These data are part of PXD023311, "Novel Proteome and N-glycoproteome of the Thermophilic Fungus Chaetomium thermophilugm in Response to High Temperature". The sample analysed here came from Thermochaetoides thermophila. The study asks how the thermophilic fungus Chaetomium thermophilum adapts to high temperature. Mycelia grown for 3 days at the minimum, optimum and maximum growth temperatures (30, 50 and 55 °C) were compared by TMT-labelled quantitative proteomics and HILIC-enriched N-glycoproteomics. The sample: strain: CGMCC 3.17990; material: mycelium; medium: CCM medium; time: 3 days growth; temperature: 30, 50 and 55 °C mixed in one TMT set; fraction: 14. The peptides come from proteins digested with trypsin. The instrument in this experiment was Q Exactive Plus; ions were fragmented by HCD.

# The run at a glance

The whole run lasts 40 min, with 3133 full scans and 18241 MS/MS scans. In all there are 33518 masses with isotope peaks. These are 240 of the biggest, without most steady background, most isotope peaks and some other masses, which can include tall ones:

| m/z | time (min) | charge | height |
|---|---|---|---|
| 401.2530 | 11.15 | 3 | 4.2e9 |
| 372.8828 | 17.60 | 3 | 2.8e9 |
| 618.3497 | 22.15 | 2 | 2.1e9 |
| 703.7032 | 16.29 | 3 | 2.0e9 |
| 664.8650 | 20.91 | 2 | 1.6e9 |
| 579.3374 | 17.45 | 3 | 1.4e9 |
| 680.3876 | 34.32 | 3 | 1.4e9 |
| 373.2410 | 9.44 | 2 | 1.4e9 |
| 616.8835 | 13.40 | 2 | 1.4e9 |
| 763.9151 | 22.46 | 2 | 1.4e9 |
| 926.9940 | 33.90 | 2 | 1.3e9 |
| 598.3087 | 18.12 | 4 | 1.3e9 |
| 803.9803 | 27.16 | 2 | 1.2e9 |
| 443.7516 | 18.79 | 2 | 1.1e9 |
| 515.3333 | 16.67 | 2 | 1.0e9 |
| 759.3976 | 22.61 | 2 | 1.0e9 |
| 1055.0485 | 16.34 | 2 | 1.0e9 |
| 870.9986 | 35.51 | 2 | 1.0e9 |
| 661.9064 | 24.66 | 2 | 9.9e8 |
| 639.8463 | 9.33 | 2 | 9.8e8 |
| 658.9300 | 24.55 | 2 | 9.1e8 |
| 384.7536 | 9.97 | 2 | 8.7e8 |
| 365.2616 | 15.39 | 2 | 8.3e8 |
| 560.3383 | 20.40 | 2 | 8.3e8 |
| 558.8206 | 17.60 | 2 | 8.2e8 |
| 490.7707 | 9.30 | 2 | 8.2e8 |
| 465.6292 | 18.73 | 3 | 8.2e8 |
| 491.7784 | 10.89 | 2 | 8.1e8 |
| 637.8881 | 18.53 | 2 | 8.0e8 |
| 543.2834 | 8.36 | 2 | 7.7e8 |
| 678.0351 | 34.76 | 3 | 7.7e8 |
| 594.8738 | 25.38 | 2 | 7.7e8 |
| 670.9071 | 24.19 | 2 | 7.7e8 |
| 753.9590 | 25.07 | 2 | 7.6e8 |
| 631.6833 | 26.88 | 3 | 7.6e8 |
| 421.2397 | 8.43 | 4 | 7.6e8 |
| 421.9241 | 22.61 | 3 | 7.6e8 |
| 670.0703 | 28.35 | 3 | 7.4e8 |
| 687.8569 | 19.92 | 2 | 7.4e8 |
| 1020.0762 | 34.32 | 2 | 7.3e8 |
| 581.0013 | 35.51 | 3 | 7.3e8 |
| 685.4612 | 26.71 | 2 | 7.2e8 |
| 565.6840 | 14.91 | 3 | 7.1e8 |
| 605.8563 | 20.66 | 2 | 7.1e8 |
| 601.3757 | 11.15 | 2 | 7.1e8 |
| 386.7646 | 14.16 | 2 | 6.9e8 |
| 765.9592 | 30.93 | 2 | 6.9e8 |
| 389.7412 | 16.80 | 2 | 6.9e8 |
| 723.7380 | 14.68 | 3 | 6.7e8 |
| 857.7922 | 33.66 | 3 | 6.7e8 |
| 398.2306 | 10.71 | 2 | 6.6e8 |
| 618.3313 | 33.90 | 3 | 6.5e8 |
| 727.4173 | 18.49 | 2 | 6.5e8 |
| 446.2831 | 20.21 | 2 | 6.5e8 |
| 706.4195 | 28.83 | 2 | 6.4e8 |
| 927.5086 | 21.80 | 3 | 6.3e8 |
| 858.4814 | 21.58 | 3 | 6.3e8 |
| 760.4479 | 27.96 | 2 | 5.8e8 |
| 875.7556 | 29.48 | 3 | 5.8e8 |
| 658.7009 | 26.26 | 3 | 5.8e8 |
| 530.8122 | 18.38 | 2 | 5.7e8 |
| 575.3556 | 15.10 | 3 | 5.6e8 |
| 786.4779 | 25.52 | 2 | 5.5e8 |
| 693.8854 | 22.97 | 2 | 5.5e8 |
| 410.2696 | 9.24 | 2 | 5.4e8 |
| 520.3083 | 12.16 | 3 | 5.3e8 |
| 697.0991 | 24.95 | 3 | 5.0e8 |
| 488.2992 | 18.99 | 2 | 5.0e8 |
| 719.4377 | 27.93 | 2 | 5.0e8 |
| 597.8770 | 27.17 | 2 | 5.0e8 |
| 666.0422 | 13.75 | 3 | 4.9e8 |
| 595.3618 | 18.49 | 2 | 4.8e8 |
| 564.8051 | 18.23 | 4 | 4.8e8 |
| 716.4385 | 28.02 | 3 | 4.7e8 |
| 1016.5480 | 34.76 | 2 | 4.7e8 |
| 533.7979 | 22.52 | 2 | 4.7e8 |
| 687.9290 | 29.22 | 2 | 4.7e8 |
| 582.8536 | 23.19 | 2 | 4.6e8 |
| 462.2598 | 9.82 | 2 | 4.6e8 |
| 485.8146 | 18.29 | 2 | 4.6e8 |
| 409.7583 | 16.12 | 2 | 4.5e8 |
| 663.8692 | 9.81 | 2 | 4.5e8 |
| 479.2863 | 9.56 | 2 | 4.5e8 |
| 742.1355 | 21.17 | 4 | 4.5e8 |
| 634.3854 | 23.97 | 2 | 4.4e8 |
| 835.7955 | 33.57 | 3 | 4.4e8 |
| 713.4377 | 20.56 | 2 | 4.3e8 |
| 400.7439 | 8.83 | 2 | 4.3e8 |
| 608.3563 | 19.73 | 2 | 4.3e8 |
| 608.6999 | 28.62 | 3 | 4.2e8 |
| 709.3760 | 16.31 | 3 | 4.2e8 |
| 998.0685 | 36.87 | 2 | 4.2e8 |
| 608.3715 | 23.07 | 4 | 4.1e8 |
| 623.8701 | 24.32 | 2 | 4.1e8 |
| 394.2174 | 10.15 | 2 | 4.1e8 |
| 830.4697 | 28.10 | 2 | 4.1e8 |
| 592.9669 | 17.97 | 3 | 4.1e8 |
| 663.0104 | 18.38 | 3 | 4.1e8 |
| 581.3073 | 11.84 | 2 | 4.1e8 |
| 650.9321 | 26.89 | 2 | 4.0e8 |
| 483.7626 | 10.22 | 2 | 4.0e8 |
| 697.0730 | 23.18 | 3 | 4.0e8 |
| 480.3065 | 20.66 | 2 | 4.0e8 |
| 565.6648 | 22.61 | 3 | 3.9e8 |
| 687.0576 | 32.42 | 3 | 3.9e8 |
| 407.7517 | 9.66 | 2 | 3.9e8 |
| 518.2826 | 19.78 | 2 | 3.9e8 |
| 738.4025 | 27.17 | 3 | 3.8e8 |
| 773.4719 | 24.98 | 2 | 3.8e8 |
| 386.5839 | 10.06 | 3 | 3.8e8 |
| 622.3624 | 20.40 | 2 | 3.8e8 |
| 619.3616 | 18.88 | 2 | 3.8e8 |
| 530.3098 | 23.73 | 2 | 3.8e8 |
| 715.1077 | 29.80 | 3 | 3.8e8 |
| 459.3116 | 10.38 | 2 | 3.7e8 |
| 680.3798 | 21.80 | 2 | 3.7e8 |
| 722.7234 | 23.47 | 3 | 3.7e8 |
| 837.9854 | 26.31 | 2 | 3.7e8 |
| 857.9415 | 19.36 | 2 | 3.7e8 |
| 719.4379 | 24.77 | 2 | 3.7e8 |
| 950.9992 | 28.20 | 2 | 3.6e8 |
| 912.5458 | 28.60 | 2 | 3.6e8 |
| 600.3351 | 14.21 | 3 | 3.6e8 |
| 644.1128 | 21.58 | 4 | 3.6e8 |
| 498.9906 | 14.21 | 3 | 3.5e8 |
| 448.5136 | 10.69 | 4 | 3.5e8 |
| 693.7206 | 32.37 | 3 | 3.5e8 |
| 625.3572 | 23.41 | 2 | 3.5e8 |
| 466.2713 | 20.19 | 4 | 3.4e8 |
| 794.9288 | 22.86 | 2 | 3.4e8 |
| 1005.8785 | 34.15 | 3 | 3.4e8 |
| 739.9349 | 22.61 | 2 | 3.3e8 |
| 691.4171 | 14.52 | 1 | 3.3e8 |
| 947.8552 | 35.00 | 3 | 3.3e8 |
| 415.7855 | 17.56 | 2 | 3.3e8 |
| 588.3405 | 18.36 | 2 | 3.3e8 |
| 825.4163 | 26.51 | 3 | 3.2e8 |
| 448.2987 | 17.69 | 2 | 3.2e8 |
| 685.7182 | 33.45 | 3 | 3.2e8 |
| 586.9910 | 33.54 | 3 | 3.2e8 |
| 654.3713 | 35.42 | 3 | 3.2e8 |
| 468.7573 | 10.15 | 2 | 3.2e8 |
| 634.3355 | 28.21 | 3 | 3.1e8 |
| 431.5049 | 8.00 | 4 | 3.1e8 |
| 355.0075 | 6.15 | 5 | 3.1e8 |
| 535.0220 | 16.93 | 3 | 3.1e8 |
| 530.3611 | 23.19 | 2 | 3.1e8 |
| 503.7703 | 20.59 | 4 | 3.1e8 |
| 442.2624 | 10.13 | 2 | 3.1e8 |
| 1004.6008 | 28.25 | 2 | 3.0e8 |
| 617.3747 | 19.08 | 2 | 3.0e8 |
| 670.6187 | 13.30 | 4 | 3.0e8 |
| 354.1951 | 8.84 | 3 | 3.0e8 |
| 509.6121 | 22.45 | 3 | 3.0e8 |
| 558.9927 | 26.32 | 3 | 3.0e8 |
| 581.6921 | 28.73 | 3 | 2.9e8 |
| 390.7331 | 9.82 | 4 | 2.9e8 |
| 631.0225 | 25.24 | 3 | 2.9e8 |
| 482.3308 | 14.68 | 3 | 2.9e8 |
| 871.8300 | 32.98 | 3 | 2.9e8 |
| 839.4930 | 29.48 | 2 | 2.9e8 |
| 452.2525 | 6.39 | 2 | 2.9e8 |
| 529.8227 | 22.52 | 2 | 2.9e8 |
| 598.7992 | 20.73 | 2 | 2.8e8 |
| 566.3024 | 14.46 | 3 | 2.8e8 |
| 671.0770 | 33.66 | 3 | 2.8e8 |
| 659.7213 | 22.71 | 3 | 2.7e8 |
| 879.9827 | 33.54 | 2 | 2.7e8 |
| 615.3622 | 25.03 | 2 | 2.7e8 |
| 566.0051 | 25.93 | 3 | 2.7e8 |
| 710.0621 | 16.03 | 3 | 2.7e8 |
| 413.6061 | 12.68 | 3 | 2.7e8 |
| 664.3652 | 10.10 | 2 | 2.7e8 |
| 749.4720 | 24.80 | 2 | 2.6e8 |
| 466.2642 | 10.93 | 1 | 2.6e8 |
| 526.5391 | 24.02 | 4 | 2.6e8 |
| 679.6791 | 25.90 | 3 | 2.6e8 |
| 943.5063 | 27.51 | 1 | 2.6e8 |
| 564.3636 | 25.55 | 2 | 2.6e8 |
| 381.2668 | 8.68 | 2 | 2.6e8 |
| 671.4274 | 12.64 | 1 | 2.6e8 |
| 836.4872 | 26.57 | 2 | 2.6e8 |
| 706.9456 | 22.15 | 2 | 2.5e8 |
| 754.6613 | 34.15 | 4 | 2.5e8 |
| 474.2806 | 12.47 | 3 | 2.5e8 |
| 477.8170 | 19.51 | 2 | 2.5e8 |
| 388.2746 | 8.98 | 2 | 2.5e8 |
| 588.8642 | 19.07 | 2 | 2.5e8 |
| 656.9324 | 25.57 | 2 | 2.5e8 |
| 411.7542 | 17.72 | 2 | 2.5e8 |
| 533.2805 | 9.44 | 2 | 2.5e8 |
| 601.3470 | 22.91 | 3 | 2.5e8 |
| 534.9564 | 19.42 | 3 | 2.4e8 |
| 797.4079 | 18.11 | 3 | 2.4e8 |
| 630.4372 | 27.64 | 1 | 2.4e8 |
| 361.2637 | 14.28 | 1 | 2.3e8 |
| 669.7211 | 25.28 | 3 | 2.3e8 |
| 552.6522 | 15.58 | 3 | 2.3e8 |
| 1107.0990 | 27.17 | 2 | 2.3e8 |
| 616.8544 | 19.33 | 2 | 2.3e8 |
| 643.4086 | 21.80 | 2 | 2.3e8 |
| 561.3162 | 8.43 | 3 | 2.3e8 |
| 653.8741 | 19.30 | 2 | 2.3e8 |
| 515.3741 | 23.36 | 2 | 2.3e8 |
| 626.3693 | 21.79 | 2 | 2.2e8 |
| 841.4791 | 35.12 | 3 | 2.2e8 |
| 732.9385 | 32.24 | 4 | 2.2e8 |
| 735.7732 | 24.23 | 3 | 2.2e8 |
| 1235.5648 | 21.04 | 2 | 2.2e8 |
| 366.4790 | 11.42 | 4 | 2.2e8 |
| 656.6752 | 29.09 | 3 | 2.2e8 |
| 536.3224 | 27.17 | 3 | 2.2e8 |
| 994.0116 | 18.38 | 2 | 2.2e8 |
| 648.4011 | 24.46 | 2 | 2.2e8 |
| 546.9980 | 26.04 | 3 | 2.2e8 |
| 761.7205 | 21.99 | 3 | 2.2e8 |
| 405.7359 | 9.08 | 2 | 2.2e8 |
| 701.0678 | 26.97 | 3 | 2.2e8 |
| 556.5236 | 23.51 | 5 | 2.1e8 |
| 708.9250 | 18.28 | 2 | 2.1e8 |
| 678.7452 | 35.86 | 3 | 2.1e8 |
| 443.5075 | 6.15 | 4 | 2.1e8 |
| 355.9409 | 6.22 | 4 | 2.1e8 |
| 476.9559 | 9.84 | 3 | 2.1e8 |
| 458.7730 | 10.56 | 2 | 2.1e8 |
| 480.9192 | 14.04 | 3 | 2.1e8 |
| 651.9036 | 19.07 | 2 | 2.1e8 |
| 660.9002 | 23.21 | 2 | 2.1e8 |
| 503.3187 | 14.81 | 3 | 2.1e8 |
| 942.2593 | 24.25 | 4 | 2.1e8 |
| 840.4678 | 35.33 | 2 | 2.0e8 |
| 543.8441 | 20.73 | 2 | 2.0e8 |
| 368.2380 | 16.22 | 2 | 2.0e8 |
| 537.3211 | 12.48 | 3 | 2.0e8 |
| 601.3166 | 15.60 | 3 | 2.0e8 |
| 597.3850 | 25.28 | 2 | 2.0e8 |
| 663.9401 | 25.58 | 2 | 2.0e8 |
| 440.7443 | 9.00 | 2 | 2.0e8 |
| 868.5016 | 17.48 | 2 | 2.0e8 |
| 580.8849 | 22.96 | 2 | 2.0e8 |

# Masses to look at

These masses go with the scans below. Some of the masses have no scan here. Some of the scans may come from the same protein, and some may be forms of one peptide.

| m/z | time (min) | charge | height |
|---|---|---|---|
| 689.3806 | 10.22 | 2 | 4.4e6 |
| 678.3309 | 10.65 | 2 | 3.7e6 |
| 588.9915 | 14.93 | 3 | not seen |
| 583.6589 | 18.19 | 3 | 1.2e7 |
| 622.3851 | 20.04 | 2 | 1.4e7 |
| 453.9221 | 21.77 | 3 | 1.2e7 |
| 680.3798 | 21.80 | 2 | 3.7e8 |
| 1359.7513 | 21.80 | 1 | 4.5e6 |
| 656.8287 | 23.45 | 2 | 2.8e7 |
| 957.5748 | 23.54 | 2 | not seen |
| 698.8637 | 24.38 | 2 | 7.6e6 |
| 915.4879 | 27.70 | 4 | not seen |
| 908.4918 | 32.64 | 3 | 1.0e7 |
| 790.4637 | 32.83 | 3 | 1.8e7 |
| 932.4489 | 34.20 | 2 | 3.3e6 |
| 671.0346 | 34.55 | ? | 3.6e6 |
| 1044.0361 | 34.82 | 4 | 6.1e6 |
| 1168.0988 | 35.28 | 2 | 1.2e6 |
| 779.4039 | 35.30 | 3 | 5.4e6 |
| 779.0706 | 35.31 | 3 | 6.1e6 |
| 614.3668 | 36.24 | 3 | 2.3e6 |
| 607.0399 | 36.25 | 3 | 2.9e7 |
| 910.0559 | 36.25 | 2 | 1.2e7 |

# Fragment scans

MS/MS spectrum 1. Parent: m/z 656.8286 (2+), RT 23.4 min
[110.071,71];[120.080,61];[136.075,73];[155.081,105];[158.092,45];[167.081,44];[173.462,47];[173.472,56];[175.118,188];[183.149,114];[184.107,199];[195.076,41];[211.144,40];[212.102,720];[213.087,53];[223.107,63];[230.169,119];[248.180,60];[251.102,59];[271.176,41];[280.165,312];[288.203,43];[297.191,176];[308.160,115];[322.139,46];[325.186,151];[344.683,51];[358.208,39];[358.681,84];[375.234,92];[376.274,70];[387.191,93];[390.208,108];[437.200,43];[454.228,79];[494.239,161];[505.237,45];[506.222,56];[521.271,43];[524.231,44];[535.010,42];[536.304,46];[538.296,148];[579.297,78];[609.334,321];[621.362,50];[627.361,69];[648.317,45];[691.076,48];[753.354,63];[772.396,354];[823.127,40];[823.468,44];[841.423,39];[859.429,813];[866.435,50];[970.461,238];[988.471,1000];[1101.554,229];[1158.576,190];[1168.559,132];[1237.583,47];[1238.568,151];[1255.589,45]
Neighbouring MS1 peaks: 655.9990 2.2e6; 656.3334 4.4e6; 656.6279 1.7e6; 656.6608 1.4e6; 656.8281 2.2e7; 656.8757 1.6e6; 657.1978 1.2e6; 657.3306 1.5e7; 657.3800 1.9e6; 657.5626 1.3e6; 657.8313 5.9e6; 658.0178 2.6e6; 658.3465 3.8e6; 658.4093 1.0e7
Peaks accounted for: nothing assigned
Best candidate: no reliable match

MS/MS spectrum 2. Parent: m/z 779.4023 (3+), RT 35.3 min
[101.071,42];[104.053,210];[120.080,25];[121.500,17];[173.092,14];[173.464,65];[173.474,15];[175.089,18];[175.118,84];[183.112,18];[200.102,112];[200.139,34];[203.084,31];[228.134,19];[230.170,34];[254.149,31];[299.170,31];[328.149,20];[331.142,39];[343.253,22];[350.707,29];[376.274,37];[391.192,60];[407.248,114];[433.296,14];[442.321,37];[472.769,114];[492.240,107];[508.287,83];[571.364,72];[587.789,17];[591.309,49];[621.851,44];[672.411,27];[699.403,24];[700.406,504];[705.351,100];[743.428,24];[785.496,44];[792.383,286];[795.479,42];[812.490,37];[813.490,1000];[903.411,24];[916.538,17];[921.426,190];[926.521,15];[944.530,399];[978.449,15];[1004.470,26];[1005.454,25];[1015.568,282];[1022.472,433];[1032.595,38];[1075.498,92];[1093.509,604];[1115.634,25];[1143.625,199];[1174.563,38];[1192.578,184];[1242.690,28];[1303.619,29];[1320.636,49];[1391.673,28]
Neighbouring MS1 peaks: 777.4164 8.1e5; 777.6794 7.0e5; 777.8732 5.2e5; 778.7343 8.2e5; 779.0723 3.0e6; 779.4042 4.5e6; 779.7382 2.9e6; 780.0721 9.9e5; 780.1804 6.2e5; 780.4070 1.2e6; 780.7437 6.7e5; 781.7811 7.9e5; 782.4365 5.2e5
Peaks accounted for:
y1 175.118
y3 391.192
y4 492.240
y5 591.309
y6 705.351
y7 792.383
y8 921.426
y9 1022.472
y10 1093.509
y11 1192.578
y12 1320.636
y13 1391.673
b1 343.253
b2 442.321
b3 571.364
b4 700.406
b5 813.490
b6 944.530
b7 1015.568
b8 1143.625
b9 1242.690
y8-H2O 903.411
y9-H2O 1004.470
y9-NH3 1005.454
y10-H2O 1075.498
y11-H2O 1174.563
y11-H2O++ 587.789
y12-NH3 1303.619
b5-H2O 795.479
b6-H2O 926.521
a4 672.411
a5 785.496
a6 916.538
a8 1115.634
AT internal 173.092
MA-CO internal 175.089
AQ internal 200.102
QV-CO internal 200.139
MA internal 203.084
QV internal 228.134
AQV internal 299.170
MAQ internal 331.142
Q immonium 101.071
M immonium 104.053
intact tag 230.170
Best candidate: (+229.16)-LVEELMAQVATESNVTSER with an M+1 precursor
Confidence: 0.99
Close rivals: none
From: Serine-threonine rich protein (CTHT_0037230, G0S7W5, Chaetomium thermophilum)

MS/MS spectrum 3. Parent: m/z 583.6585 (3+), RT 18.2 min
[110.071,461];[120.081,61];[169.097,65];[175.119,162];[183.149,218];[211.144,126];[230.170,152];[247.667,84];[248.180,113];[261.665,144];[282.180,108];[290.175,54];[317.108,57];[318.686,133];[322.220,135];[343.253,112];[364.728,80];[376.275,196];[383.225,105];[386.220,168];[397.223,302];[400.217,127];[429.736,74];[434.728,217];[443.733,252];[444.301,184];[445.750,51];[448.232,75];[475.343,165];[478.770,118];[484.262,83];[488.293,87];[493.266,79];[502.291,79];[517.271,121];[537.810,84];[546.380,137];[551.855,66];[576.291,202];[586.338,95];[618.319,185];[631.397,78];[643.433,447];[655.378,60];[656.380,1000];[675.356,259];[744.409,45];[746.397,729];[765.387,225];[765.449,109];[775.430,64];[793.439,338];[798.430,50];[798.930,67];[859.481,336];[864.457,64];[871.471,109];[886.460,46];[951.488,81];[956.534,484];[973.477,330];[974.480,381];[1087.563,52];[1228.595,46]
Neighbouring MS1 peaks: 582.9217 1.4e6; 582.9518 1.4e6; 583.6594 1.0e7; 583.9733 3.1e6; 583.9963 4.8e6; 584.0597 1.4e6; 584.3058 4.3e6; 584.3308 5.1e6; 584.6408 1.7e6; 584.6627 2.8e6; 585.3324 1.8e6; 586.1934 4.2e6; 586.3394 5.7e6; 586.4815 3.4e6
Peaks accounted for:
y1 175.119
y4 448.232
y5 576.291
y6 675.356
y7 746.397
y8 859.481
y9 956.534
y9++ 478.770
b1 343.253
b2 444.301
b4 656.380
b5 793.439
b5++ 397.223
b6++ 445.750
b7++ 502.291
b8++ 537.810
b5-H2O 775.430
a5 765.449
PL-CO internal 183.149
PL internal 211.144
PLA internal 282.180
H immonium 110.071
intact tag 230.170
Best candidate: (+229.16)-ITPDHPLAVQAAMR
Confidence: 0.99
Close rivals: none
From: Mitochondrial exoribonuclease II-like protein (CTHT_0059740, G0SEU5, Chaetomium thermophilum)

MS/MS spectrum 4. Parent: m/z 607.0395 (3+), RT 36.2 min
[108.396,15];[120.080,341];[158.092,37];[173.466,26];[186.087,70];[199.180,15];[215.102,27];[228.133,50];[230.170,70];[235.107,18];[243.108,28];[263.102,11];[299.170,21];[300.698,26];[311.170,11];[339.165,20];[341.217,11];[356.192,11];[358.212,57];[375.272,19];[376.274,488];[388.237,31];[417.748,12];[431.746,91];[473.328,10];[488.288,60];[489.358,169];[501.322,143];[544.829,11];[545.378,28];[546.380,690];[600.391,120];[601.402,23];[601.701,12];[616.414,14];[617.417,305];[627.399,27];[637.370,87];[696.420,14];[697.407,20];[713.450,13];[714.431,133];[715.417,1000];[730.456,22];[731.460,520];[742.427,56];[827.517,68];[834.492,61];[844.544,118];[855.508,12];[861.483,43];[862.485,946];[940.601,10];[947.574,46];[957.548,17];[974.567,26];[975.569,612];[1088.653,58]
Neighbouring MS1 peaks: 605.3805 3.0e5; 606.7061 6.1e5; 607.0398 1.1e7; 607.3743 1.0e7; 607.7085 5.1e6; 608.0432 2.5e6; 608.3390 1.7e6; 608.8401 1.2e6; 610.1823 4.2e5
Peaks accounted for:
y1 376.274
y2 489.358
y3 546.380
y4 617.417
y5 731.460
y6 844.544
b2 388.237
b3 501.322
b4 600.391
b5 715.417
b6 862.485
b7 975.569
b8 1088.653
y4-NH3++ 300.698
y5-NH3 714.431
y6-NH3 827.517
y7-NH3 940.601
b5-H2O 697.407
a3 473.328
a6 834.492
a7 947.574
NA-CO internal 158.092
NA internal 186.087
VD internal 215.102
IN internal 228.133
DF-CO internal 235.107
NAG internal 243.108
DF internal 263.102
INA internal 299.170
LIN internal 341.217
INAG internal 356.192
FLIN internal 488.288
F immonium 120.080
intact tag 230.170
Best candidate: (+229.16)-SALVDFLINAGIK(+229.16)
Confidence: 0.99
Close rivals: none
From: inositol-3-phosphate synthase (CTHT_0052500, G0SDP4, Chaetomium thermophilum)

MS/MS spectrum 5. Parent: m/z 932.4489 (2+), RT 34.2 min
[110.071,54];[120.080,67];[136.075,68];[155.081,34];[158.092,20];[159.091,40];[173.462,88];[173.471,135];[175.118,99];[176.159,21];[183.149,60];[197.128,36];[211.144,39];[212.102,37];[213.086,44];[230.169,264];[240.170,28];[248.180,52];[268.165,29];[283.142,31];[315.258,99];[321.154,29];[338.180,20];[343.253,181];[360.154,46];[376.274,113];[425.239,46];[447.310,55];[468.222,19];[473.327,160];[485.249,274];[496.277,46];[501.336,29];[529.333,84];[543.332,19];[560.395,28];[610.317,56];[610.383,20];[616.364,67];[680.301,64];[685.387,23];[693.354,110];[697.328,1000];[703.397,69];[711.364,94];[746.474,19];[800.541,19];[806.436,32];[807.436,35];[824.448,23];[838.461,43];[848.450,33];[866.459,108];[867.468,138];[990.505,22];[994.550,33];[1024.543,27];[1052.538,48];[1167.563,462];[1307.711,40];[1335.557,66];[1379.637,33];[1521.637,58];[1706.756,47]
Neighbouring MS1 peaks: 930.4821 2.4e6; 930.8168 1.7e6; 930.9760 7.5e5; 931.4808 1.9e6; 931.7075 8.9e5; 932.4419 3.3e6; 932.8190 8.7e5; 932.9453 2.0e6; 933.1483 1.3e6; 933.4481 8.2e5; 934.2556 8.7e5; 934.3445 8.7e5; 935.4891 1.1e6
Peaks accounted for:
y1 175.118
y2 338.180
y3 485.249
y5 697.328
y10 1335.557
y11 1521.637
b1 343.253
b2 529.333
b3 616.364
b4 703.397
b5 866.459
b6 1052.538
b7 1167.563
b9 1379.637
y1-NH3 158.092
y2-NH3 321.154
y3-NH3 468.222
y5-NH3 680.301
b4-H2O 685.387
b5-H2O 848.450
a1 315.258
a2 501.336
a5 838.461
a6 1024.543
DP internal 213.086
PDF internal 360.154
F immonium 120.080
Y immonium 136.075
W immonium 159.091
intact tag 230.169
Best candidate: (+229.16)-LWSSYWDPDFYR
Confidence: 0.99
Close rivals: none
From: Serine-threonine rich protein (CTHT_0037230, G0S7W5, Chaetomium thermophilum)

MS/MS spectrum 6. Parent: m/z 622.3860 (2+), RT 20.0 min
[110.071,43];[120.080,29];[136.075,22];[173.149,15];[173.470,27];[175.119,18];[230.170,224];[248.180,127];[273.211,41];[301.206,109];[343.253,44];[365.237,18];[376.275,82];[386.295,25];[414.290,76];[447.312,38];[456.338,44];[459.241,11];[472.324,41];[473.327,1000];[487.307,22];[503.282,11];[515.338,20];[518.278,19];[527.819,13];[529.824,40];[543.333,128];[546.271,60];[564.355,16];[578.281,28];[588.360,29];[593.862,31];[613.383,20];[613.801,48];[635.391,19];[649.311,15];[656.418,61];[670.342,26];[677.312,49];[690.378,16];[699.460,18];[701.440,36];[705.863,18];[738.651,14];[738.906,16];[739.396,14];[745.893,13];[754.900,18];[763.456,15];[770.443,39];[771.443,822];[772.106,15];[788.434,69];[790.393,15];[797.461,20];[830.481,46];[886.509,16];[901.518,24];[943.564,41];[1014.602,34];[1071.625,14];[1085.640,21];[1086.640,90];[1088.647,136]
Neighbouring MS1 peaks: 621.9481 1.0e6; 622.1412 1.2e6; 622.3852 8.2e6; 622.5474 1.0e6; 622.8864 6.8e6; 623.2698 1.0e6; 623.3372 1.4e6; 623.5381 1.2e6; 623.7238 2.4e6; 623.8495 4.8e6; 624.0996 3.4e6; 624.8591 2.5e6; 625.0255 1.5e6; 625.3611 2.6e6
Peaks accounted for:
y1 376.275
y2 473.327
y3 588.360
y4 701.440
y5 830.481
y6 943.564
b1 301.206
b2 414.290
b3 543.333
b4 656.418
b5 771.443
a1 273.211
a2 386.295
a3 515.338
precursor-H2O++ 613.383
intact tag 230.170
Best candidate: (+229.16)-AIEIDPK(+229.16)
Confidence: 0.55
Close rivals: (+229.16)-AIELDPK(+229.16) (prob. 0.40)
The sequence fits with Ile and with Leu.
From: ER membrane protein complex subunit 1 (CTHT_0014680, G0S1S9, Chaetomium thermophilum)

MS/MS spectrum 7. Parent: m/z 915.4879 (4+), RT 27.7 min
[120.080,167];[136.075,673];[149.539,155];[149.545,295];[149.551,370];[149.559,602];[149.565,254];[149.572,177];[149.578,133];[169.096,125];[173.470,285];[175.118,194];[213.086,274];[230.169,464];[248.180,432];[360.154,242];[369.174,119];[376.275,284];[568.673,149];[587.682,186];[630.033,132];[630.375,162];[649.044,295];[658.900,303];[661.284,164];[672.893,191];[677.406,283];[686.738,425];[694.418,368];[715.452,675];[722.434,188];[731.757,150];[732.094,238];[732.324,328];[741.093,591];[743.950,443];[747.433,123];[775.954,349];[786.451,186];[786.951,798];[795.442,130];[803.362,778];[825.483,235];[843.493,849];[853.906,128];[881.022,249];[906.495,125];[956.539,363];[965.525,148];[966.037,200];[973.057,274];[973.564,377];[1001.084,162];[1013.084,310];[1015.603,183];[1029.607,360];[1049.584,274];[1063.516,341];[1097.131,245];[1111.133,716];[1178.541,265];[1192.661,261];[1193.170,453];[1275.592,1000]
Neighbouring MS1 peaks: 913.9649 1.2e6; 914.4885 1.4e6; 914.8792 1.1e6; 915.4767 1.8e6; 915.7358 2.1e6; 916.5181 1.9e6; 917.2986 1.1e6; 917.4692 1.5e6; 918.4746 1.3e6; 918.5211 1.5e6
Peaks accounted for:
y1 175.118
y5 661.284
y6 732.324
y7 803.362
y9 1063.516
y10 1178.541
y11 1275.592
b7++ 775.954
b9++ 881.022
b9+++ 587.682
b11++ 973.057
b11+++ 649.044
b12++ 1029.607
b12+++ 686.738
b13++ 1111.133
b13+++ 741.093
b14++ 1192.661
b14+++ 795.442
PDF internal 360.154
F immonium 120.080
Y immonium 136.075
intact tag 230.169
b11++ 13C 973.564
b14++ 13C 1193.170
Best candidate: (+229.16)-K(+229.16)EM(+57.02)ASMK(+229.16)PLPSIYYPDFIAANQEDR
Confidence: 0.35
Close rivals: (+229.16)-K(+229.16)E(+57.02)MASMK(+229.16)PLPSIYYPDFIAANQEDR (prob. 0.20); (+229.16)-K(+229.16)EMASM(+57.02)K(+229.16)PLPSIYYPDFIAANQEDR (prob. 0.15)
These differ only in where the modification sits.
From: inositol-3-phosphate synthase (CTHT_0052500, G0SDP4, Chaetomium thermophilum), if the peptide is right

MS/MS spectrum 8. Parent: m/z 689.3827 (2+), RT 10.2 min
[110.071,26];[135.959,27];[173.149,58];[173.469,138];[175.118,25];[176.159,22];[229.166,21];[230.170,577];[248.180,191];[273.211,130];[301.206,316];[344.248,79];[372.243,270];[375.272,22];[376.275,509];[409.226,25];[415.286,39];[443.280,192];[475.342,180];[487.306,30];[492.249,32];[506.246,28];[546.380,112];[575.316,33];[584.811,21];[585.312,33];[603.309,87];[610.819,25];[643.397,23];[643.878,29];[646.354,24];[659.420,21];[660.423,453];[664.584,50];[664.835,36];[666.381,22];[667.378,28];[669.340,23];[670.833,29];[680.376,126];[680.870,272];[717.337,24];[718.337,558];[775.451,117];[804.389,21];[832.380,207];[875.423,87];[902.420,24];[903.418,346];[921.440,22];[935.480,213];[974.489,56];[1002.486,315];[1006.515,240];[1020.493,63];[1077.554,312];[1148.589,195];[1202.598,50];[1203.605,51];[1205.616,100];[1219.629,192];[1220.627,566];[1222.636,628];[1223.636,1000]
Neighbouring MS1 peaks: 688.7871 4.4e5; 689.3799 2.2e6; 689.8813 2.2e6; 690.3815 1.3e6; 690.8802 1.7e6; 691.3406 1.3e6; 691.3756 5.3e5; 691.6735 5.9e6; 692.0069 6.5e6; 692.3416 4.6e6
Peaks accounted for:
y1 376.275
y2 475.342
y3 546.380
y4 660.423
y5 775.451
y6 935.480
y7 1006.515
y8 1077.554
b1 301.206
b2 372.243
b3 443.280
b4 603.309
b5 718.337
b6 832.380
b7 903.418
b8 1002.486
y4-NH3 643.397
a1 273.211
a2 344.248
a3 415.286
a4 575.316
a6 804.389
a7 875.423
a8 974.489
precursor-H2O++ 680.376
precursor-NH3++ 680.870
intact tag 230.170
Best candidate: (+229.16)-AAAC(+57.02)DNAVK(+229.16)
Confidence: 0.99
Close rivals: none
From: Reductase-like protein (CTHT_0068090, G0SGZ3, Chaetomium thermophilum)

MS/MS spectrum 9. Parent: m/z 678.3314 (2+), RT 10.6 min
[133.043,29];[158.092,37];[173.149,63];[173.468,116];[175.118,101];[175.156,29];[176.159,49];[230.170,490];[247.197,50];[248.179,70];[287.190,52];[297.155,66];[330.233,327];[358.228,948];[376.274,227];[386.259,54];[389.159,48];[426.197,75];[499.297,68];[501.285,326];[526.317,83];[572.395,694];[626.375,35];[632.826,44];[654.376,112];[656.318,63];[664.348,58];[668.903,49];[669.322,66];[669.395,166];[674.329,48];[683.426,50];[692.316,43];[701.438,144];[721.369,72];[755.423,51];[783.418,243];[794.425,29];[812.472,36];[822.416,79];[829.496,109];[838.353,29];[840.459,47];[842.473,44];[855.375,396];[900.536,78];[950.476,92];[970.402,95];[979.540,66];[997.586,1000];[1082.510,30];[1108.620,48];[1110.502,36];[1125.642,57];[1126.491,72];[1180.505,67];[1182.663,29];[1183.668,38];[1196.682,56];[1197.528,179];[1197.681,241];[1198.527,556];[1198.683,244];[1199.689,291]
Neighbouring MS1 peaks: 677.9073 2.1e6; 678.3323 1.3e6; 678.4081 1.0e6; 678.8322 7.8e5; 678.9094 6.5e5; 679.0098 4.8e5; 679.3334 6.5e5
Peaks accounted for: nothing assigned
Best candidate: unidentified
Seems to contain ions of: (+229.16)-QPAQEPVK(+229.16), 2+, precursor 677.91. Ions: y1 376.274, b3 526.317, y3 572.395, b4 654.376, y4 701.438, b5 783.418, y5 829.496, y6 900.536, b7 979.540, y7 997.586

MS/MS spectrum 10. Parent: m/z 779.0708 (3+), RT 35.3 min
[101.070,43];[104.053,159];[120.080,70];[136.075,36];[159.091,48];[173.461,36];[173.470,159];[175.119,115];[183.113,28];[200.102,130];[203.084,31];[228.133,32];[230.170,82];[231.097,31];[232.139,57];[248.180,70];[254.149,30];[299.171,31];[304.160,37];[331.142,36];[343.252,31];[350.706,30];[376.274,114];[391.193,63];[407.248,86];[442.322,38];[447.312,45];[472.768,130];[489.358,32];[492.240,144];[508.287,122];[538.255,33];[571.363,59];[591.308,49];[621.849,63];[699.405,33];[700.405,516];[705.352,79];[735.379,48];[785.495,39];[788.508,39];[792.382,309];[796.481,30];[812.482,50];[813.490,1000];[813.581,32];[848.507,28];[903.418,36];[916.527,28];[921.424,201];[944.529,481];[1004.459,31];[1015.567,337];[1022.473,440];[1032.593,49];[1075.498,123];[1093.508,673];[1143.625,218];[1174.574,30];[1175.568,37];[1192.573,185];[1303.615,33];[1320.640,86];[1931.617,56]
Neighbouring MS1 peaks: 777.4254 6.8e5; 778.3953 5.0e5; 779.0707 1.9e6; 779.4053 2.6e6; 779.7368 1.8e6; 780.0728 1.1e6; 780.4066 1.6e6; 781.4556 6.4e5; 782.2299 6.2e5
Peaks accounted for:
y1 175.119
y2 304.160
y3 391.193
y4 492.240
y5 591.308
y6 705.352
y7 792.382
y8 921.424
y9 1022.473
y10 1093.508
y11 1192.573
y12 1320.640
b1 343.252
b2 442.322
b3 571.363
b4 700.405
b5 813.490
b6 944.529
b7 1015.567
b8 1143.625
y8-H2O 903.418
y9-H2O 1004.459
y10-H2O 1075.498
y10-H2O++ 538.255
y11-H2O 1174.574
y12-NH3 1303.615
a5 785.495
AQ internal 200.102
MA internal 203.084
QV internal 228.133
TE internal 231.097
AQV internal 299.171
MAQ internal 331.142
Q immonium 101.070
M immonium 104.053
intact tag 230.170
y11-H2O 13C 1175.568
Best candidate: (+229.16)-LVEELMAQVATESNVTSER
Confidence: 0.99
Close rivals: none
From: Serine-threonine rich protein (CTHT_0037230, G0S7W5, Chaetomium thermophilum)

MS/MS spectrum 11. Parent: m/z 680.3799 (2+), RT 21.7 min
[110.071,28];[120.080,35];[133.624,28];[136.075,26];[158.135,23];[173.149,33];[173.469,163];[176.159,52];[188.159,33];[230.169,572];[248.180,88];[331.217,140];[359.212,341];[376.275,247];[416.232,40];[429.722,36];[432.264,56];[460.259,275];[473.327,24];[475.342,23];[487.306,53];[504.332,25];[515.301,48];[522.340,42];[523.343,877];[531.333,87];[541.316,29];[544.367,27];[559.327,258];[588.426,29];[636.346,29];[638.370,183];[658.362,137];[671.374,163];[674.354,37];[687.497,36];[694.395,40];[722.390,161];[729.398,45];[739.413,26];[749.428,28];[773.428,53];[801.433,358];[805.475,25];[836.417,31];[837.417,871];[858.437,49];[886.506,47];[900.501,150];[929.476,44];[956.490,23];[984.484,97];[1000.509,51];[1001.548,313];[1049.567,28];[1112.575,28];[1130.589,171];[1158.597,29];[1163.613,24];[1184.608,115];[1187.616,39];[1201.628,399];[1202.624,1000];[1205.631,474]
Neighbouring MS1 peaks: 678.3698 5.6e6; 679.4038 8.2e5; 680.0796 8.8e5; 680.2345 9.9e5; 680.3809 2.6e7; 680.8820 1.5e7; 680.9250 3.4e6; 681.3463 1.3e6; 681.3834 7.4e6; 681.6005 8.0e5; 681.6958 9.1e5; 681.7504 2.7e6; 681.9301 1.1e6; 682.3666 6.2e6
Peaks accounted for:
y1 376.275
y2 523.343
y3 638.370
y4 801.433
y5 900.501
y6 1001.548
b1 359.212
b2 460.259
b3 559.327
b4 722.390
b5 837.417
b6 984.484
b3-H2O 541.316
a1 331.217
a2 432.264
a3 531.333
a4 694.395
a6 956.490
precursor-H2O++ 671.374
F immonium 120.080
Y immonium 136.075
intact tag 230.169
Best candidate: (+229.16)-ETVYDFK(+229.16)
Confidence: 0.99
Close rivals: none
From: inositol-3-phosphate synthase (CTHT_0052500, G0SDP4, Chaetomium thermophilum)
Likely interfering peptide: (+229.16)-SEVEVLVK(+229.16), 2+, precursor 680.92. Ions: y2 475.342, y3 588.426, b4 674.354, y4 687.497, b6 886.506

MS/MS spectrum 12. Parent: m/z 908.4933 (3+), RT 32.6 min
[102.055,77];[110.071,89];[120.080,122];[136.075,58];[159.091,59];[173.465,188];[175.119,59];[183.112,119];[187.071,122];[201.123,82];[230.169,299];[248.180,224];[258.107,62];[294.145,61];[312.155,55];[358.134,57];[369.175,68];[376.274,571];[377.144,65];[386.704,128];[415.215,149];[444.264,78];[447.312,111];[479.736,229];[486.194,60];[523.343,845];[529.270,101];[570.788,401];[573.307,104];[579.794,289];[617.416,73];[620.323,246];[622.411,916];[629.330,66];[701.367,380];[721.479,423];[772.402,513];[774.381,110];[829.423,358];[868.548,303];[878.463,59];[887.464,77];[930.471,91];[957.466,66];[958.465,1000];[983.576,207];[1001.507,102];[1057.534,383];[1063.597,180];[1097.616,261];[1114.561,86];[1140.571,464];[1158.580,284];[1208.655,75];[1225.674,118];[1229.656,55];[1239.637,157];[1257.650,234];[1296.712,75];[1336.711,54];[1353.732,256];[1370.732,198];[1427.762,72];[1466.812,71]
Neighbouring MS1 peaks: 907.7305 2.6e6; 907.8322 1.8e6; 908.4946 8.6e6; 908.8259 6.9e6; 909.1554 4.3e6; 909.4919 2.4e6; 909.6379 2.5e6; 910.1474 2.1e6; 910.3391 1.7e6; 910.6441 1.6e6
Peaks accounted for:
y1 376.274
y2 523.343
y3 622.411
y4 721.479
y5 868.548
y6 983.576
y7 1097.616
y8 1225.674
y9 1296.712
y10 1353.732
y11 1466.812
b2 444.264
b3 573.307
b4 701.367
b5 772.402
b6 829.423
b7 958.465
b8 1057.534
b9 1158.580
b10 1257.650
b11 1370.732
b12 1427.762
y8-NH3 1208.655
y10-NH3 1336.711
b9-H2O 1140.571
b10-H2O 1239.637
a7 930.471
a10 1229.656
VT-H2O internal 183.112
GE internal 187.071
VT internal 201.123
EQ internal 258.107
QND internal 358.134
NDF internal 377.144
E immonium 102.055
F immonium 120.080
intact tag 230.169
Best candidate: (+229.16)-VDEQAGEVTVLGAQNDFVVFK(+229.16)
Confidence: 0.99
Close rivals: none
From: ER membrane protein complex subunit 1 (CTHT_0014680, G0S1S9, Chaetomium thermophilum)

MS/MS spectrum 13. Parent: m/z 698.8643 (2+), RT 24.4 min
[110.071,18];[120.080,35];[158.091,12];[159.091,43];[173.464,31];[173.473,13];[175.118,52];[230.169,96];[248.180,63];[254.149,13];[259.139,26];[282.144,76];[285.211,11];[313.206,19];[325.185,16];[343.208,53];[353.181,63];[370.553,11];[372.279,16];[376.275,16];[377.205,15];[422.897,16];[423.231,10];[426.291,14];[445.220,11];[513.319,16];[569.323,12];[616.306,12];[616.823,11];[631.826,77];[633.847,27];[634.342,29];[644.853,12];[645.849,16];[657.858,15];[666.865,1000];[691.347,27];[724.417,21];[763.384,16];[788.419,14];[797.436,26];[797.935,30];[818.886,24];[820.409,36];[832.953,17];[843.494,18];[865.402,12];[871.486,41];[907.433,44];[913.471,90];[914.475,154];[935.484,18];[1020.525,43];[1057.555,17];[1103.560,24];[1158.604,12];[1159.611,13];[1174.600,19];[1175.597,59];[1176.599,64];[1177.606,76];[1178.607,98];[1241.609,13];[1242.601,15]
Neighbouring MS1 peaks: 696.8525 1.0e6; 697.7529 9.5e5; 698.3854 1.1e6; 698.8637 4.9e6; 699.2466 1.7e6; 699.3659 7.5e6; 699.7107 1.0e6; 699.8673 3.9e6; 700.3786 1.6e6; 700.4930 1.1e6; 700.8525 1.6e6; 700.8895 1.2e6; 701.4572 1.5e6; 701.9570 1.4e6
Peaks accounted for:
y1 175.118
y6 763.384
y7 820.409
y8 907.433
y9 1020.525
b1 377.205
b4 634.342
b6 788.419
b7 935.484
y1-NH3 158.091
y2-NH3 259.139
y3-NH3 445.220
b2-CH4SO 426.291
b3-CH4SO 513.319
b6-CH4SO 724.417
b7-CH4SO 871.486
b8-H2O 1103.560
precursor-CH4SO++ 666.865
F immonium 120.080
W immonium 159.091
intact tag 230.169
Best candidate: (+229.16)-M(+15.99)LSGPGFWTR
Confidence: 0.90
Close rivals: none
From: Bromo domain-containing protein (CTHT_0038800, G0S8N9, Chaetomium thermophilum)

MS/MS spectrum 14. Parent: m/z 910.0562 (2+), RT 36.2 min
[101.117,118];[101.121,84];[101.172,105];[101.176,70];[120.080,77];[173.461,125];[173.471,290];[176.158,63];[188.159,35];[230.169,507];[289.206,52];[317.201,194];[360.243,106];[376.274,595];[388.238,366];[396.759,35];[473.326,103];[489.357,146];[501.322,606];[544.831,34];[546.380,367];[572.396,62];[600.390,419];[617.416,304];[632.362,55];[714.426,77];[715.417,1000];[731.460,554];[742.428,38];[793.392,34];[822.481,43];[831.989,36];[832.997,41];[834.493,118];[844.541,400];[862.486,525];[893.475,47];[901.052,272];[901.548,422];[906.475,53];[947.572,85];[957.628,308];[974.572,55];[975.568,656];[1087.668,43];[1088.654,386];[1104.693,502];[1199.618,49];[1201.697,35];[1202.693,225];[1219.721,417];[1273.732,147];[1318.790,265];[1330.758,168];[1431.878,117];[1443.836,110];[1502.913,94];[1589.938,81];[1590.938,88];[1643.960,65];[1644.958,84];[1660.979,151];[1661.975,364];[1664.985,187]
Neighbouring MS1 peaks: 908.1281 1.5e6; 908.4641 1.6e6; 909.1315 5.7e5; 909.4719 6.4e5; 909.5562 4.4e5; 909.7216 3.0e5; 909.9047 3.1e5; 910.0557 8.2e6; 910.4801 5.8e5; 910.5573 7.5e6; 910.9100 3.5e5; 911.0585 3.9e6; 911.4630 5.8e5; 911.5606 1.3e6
Same neutral mass as scan 4, at another charge and at about the same time. Shared peaks include that scan's b7, b8, y1, y2, y3, y4, y5 and y6.
Peaks accounted for:
y1 376.274
y2 489.357
y3 546.380
y4 617.416
y5 731.460
y6 844.541
y7 957.628
y8 1104.693
y9 1219.721
y10 1318.790
y11 1431.878
y12 1502.913
b1 317.201
b2 388.238
b3 501.322
b4 600.390
b5 715.417
b6 862.486
b7 975.568
b8 1088.654
b9 1202.693
b10 1273.732
b11 1330.758
b12 1443.836
y5-NH3 714.426
y8-NH3 1087.668
a1 289.206
a2 360.243
a3 473.326
a4 572.396
a6 834.493
a7 947.572
precursor-H2O++ 901.052
precursor-NH3++ 901.548
F immonium 120.080
intact tag 230.169
Best candidate: (+229.16)-SALVDFLINAGIK(+229.16)
Confidence: 0.99
Close rivals: none
From: inositol-3-phosphate synthase (CTHT_0052500, G0SDP4, Chaetomium thermophilum)

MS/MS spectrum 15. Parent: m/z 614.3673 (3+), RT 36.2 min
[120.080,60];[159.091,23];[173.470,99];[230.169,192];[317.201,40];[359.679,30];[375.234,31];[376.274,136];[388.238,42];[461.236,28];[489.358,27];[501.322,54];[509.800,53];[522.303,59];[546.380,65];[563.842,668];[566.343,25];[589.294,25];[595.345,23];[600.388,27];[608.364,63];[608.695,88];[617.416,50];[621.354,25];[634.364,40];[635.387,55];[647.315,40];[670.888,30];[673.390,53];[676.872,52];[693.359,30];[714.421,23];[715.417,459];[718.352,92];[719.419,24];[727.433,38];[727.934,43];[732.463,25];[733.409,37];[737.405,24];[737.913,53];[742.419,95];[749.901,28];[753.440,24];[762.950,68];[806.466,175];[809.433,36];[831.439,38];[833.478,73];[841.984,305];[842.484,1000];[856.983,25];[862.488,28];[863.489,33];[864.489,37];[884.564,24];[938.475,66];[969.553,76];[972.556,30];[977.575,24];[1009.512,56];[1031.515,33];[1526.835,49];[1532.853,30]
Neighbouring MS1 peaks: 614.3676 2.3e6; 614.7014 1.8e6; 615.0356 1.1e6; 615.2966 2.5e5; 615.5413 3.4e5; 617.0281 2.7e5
Peaks accounted for: nothing assigned
Best candidate: none found

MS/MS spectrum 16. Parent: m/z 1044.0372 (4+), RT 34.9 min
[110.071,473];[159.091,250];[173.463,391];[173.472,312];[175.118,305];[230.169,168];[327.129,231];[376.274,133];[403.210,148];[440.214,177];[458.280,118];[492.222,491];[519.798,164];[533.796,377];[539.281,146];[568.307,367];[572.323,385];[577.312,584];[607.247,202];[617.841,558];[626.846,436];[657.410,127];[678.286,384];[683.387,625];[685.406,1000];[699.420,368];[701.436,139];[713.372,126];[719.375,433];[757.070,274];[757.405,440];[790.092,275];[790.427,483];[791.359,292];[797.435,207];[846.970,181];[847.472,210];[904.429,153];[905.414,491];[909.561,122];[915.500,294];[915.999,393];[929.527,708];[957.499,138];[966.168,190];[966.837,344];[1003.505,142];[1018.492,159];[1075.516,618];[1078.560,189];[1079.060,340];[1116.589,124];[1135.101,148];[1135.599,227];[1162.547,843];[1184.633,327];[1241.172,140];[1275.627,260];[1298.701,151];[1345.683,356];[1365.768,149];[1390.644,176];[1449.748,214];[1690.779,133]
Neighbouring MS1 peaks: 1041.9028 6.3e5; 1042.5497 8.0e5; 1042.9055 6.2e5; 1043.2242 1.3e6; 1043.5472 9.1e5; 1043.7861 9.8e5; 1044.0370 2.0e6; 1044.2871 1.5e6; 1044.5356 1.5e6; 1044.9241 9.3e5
Peaks accounted for:
y1 175.118
y4 492.222
y5 607.247
y6 678.286
y8 905.414
y9 1018.492
y10 1075.516
y11 1162.547
y12 1275.627
y16 1690.779
b2 458.280
b3 572.323
b4 685.406
b6 929.527
b7++ 533.796
b8++ 577.312
b9++ 626.846
b10 1365.768
b10++ 683.387
b12++ 797.435
b13++ 846.970
b14++ 915.500
b17++ 1078.560
b17+++ 719.375
b18++ 1135.101
b18+++ 757.070
b19++ 1184.633
b19+++ 790.092
b20++ 1241.172
b24+++ 966.168
b8-H2O 1135.599
b8-H2O++ 568.307
b9-H2O++ 617.841
a4 657.410
PND internal 327.129
PNDI internal 440.214
PNDIV internal 539.281
H immonium 110.071
W immonium 159.091
intact tag 230.169
b18+++ 13C 757.405
b19+++ 13C 790.427
b13++ 13C 847.472
b14++ 13C 915.999
b17++ 13C 1079.060
Best candidate: (+229.16)-DINIPFHSVLPMVHPNDIVIGGWDISGLNLADAMDR with an M+2 precursor
Confidence: 0.99
Close rivals: none
From: inositol-3-phosphate synthase (CTHT_0052500, G0SDP4, Chaetomium thermophilum)

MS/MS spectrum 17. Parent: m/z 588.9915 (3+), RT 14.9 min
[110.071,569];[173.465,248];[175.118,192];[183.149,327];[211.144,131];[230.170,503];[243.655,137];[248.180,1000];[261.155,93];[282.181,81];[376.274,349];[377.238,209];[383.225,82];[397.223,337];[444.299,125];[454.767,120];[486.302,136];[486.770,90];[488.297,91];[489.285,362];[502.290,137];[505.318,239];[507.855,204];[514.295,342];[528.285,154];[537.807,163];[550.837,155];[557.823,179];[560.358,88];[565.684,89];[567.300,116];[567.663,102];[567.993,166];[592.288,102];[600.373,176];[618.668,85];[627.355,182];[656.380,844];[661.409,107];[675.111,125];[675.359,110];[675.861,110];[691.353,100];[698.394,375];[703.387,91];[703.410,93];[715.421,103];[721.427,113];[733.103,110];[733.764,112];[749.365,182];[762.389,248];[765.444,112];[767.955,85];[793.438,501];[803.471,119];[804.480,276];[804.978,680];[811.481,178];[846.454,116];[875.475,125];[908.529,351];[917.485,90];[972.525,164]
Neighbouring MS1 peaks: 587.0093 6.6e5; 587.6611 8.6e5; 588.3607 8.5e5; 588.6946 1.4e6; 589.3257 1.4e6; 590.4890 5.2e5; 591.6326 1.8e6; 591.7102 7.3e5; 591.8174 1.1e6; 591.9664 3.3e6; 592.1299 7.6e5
Compared with scan 3, the neutral mass is about 16.00 Da heavier. Shared peaks include that scan's b2, b4, b5, b5++, b7++, b8++ and y1. Moved by the same mass: scan 3's y5 to 592.288, y6 to 691.353, y7 to 762.389, y8 to 875.475, y9 to 972.525.
Peaks accounted for:
y1 175.118
y5 592.288
y6 691.353
y7 762.389
y8 875.475
y9 972.525
y9++ 486.770
b2 444.299
b4 656.380
b5 793.438
b5++ 397.223
b7++ 502.290
b8++ 537.807
y5-CH4SO 528.285
y6-CH4SO 627.355
y7-CH4SO 698.394
y8-CH4SO 811.481
y9-CH4SO 908.529
y9-CH4SO++ 454.767
a5 765.444
PLA internal 282.181
H immonium 110.071
intact tag 230.170
Best candidate: (+229.16)-ITPDHPLAVQAAM(+15.99)R
Confidence: 0.99
Close rivals: none
From: Mitochondrial exoribonuclease II-like protein (CTHT_0059740, G0SEU5, Chaetomium thermophilum)

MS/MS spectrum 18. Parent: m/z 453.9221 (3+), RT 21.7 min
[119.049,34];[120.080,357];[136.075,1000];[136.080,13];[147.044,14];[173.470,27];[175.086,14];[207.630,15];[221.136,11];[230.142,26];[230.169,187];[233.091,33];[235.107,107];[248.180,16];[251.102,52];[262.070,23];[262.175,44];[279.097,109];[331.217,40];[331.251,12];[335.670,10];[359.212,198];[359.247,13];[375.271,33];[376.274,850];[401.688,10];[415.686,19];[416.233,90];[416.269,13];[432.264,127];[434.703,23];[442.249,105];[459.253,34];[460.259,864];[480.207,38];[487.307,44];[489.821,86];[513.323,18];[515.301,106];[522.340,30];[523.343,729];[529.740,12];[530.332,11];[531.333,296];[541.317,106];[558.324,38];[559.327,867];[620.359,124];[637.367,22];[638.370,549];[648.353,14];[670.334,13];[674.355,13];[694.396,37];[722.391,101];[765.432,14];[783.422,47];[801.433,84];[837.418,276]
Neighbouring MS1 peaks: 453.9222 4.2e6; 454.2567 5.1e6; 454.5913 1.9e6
Same neutral mass as scan 11, at another charge and at about the same time. Recurring here: that scan's b2, b3, b4, b5, y1, y2, y3 and y4.
Peaks accounted for:
y1 376.274
y2 523.343
y2++ 262.175
y3 638.370
y4 801.433
b1 359.212
b2 460.259
b3 559.327
b4 722.391
b5 837.418
y1-NH3 359.247
y3-H2O 620.359
y4-H2O 783.422
b2-H2O 442.249
b3-H2O 541.317
a1 331.217
a2 432.264
a3 531.333
a4 694.396
YD-CO internal 251.102
YD internal 279.097
F immonium 120.080
Y immonium 136.075
intact tag 230.169
Best candidate: (+229.16)-ETVYDFK(+229.16)
Confidence: 0.99
Close rivals: none
From: inositol-3-phosphate synthase (CTHT_0052500, G0SDP4, Chaetomium thermophilum)

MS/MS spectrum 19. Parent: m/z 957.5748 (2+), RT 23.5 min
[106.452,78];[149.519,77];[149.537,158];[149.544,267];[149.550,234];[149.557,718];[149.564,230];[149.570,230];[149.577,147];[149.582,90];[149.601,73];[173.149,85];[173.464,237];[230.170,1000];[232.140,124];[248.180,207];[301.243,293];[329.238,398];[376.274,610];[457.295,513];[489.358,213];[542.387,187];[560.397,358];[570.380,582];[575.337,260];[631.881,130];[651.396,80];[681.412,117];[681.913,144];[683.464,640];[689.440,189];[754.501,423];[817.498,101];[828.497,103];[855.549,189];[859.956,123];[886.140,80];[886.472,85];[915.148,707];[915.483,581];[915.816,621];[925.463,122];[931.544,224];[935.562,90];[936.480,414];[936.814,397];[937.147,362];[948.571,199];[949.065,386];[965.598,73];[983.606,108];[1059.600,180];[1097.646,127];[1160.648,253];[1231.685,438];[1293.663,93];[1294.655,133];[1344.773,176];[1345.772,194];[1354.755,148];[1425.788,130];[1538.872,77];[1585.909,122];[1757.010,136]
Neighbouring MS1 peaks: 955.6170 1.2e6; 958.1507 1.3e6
Peaks accounted for:
y1 376.274
y2 489.358
y3 560.397
y4 689.440
y5 817.498
y6 931.544
y7 1059.600
y8 1160.648
y9 1231.685
y10 1344.773
y12 1585.909
b1 329.238
b2 457.295
b3 570.380
b4 683.464
b5 754.501
b6 855.549
b7 983.606
b8 1097.646
b10 1354.755
b11 1425.788
b12 1538.872
b7-H2O 965.598
a1 301.243
a3 542.387
precursor-H2O++ 948.571
precursor-NH3++ 949.065
intact tag 230.170
y10 13C 1345.772
Best candidate: (+229.16)-VQLLATQNQEALK(+229.16)
Confidence: 0.99
Close rivals: none
From: Mitochondrial exoribonuclease II-like protein (CTHT_0059740, G0SEU5, Chaetomium thermophilum)

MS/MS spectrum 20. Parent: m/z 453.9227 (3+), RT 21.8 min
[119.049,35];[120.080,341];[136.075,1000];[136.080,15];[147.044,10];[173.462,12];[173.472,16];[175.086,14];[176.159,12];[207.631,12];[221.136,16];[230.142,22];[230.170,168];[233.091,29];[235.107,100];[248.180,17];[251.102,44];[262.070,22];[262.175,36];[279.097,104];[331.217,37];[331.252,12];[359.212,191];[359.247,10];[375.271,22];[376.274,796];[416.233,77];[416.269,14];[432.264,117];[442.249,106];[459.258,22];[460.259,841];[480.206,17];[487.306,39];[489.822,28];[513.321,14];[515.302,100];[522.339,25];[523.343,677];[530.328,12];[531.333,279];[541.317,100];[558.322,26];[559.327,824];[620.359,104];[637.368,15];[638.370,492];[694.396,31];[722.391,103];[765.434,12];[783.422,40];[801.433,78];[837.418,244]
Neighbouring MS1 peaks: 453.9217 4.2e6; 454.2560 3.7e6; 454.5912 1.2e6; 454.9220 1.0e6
The same neutral mass as scan 11, at another charge and at about the same time. Recurring here: scan 11's b2, b3, b4, b5, y1, y2, y3 and y4.
Peaks accounted for:
y1 376.274
y2 523.343
y2++ 262.175
y3 638.370
y4 801.433
b1 359.212
b2 460.259
b3 559.327
b4 722.391
b5 837.418
y1-NH3 359.247
y3-H2O 620.359
y4-H2O 783.422
b2-H2O 442.249
b3-H2O 541.317
a1 331.217
a2 432.264
a3 531.333
a4 694.396
YD-CO internal 251.102
YD internal 279.097
F immonium 120.080
Y immonium 136.075
intact tag 230.170
Best candidate: (+229.16)-ETVYDFK(+229.16)
Confidence: 0.99
Close rivals: none
From: inositol-3-phosphate synthase (CTHT_0052500, G0SDP4, Chaetomium thermophilum)

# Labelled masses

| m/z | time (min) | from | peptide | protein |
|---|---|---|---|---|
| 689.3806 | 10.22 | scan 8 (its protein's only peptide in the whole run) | (+229.16)-AAAC(+57.02)DNAVK(+229.16) | Reductase-like protein (G0SGZ3) (rests on one peptide) |
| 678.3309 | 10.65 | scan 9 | unknown | - |
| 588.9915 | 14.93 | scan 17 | (+229.16)-ITPDHPLAVQAAM(+15.99)R | Mitochondrial exoribonuclease II-like protein (G0SEU5) |
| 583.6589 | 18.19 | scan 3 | (+229.16)-ITPDHPLAVQAAMR | Mitochondrial exoribonuclease II-like protein (G0SEU5) |
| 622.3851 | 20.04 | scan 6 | (+229.16)-AIEIDPK(+229.16) (I or L uncertain) | ER membrane protein complex subunit 1 (G0S1S9) |
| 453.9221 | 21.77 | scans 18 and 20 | (+229.16)-ETVYDFK(+229.16) | inositol-3-phosphate synthase (G0SDP4) |
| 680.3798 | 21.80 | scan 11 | (+229.16)-ETVYDFK(+229.16) | inositol-3-phosphate synthase (G0SDP4) |
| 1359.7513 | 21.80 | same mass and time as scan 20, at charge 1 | (+229.16)-ETVYDFK(+229.16) | inositol-3-phosphate synthase (G0SDP4) |
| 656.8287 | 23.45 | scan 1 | unknown | - |
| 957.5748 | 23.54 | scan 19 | (+229.16)-VQLLATQNQEALK(+229.16) | Mitochondrial exoribonuclease II-like protein (G0SEU5) |
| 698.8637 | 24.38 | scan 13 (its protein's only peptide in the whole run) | (+229.16)-M(+15.99)LSGPGFWTR | Bromo domain-containing protein (G0S8N9) (rests on one peptide) |
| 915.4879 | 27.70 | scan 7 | (+229.16)-K(+229.16)EM(+57.02)ASMK(+229.16)PLPSIYYPDFIAANQEDR (only a guess) | inositol-3-phosphate synthase (G0SDP4), if the peptide is right |
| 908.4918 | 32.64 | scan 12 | (+229.16)-VDEQAGEVTVLGAQNDFVVFK(+229.16) | ER membrane protein complex subunit 1 (G0S1S9) |
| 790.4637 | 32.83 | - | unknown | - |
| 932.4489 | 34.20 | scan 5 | (+229.16)-LWSSYWDPDFYR | Serine-threonine rich protein (G0S7W5) |
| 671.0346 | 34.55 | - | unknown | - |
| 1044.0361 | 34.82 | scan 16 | (+229.16)-DINIPFHSVLPMVHPNDIVIGGWDISGLNLADAMDR with an M+2 precursor | inositol-3-phosphate synthase (G0SDP4) |
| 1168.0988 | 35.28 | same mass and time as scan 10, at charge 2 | (+229.16)-LVEELMAQVATESNVTSER | Serine-threonine rich protein (G0S7W5) |
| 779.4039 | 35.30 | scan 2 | (+229.16)-LVEELMAQVATESNVTSER with an M+1 precursor | Serine-threonine rich protein (G0S7W5) |
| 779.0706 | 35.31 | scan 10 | (+229.16)-LVEELMAQVATESNVTSER | Serine-threonine rich protein (G0S7W5) |
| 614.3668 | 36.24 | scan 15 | unknown | - |
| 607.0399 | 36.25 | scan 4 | (+229.16)-SALVDFLINAGIK(+229.16) | inositol-3-phosphate synthase (G0SDP4) |
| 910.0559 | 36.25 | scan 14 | (+229.16)-SALVDFLINAGIK(+229.16) | inositol-3-phosphate synthase (G0SDP4) |

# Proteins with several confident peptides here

- Scans 2, 5 and 10: 2 peptides of Serine-threonine rich protein (CTHT_0037230, G0S7W5, Chaetomium thermophilum). These scans cover residues 48-59 and 429-447 of its 735 residues.
- Scans 3, 17 and 19: 2 peptides of Mitochondrial exoribonuclease II-like protein (CTHT_0059740, G0SEU5, Chaetomium thermophilum). These scans cover residues 631-644 and 860-872 of its 1126 residues.
- Scans 4, 11, 14, 16, 18 and 20: 3 peptides of inositol-3-phosphate synthase (CTHT_0052500, G0SDP4, Chaetomium thermophilum). These scans cover residues 80-86, 154-189 and 352-364 of its 552 residues. Scan 7 may belong here too.
- Scans 6 and 12: 2 peptides of ER membrane protein complex subunit 1 (CTHT_0014680, G0S1S9, Chaetomium thermophilum). These scans cover residues 1122-1142 and 1471-1477 of its 1567 residues.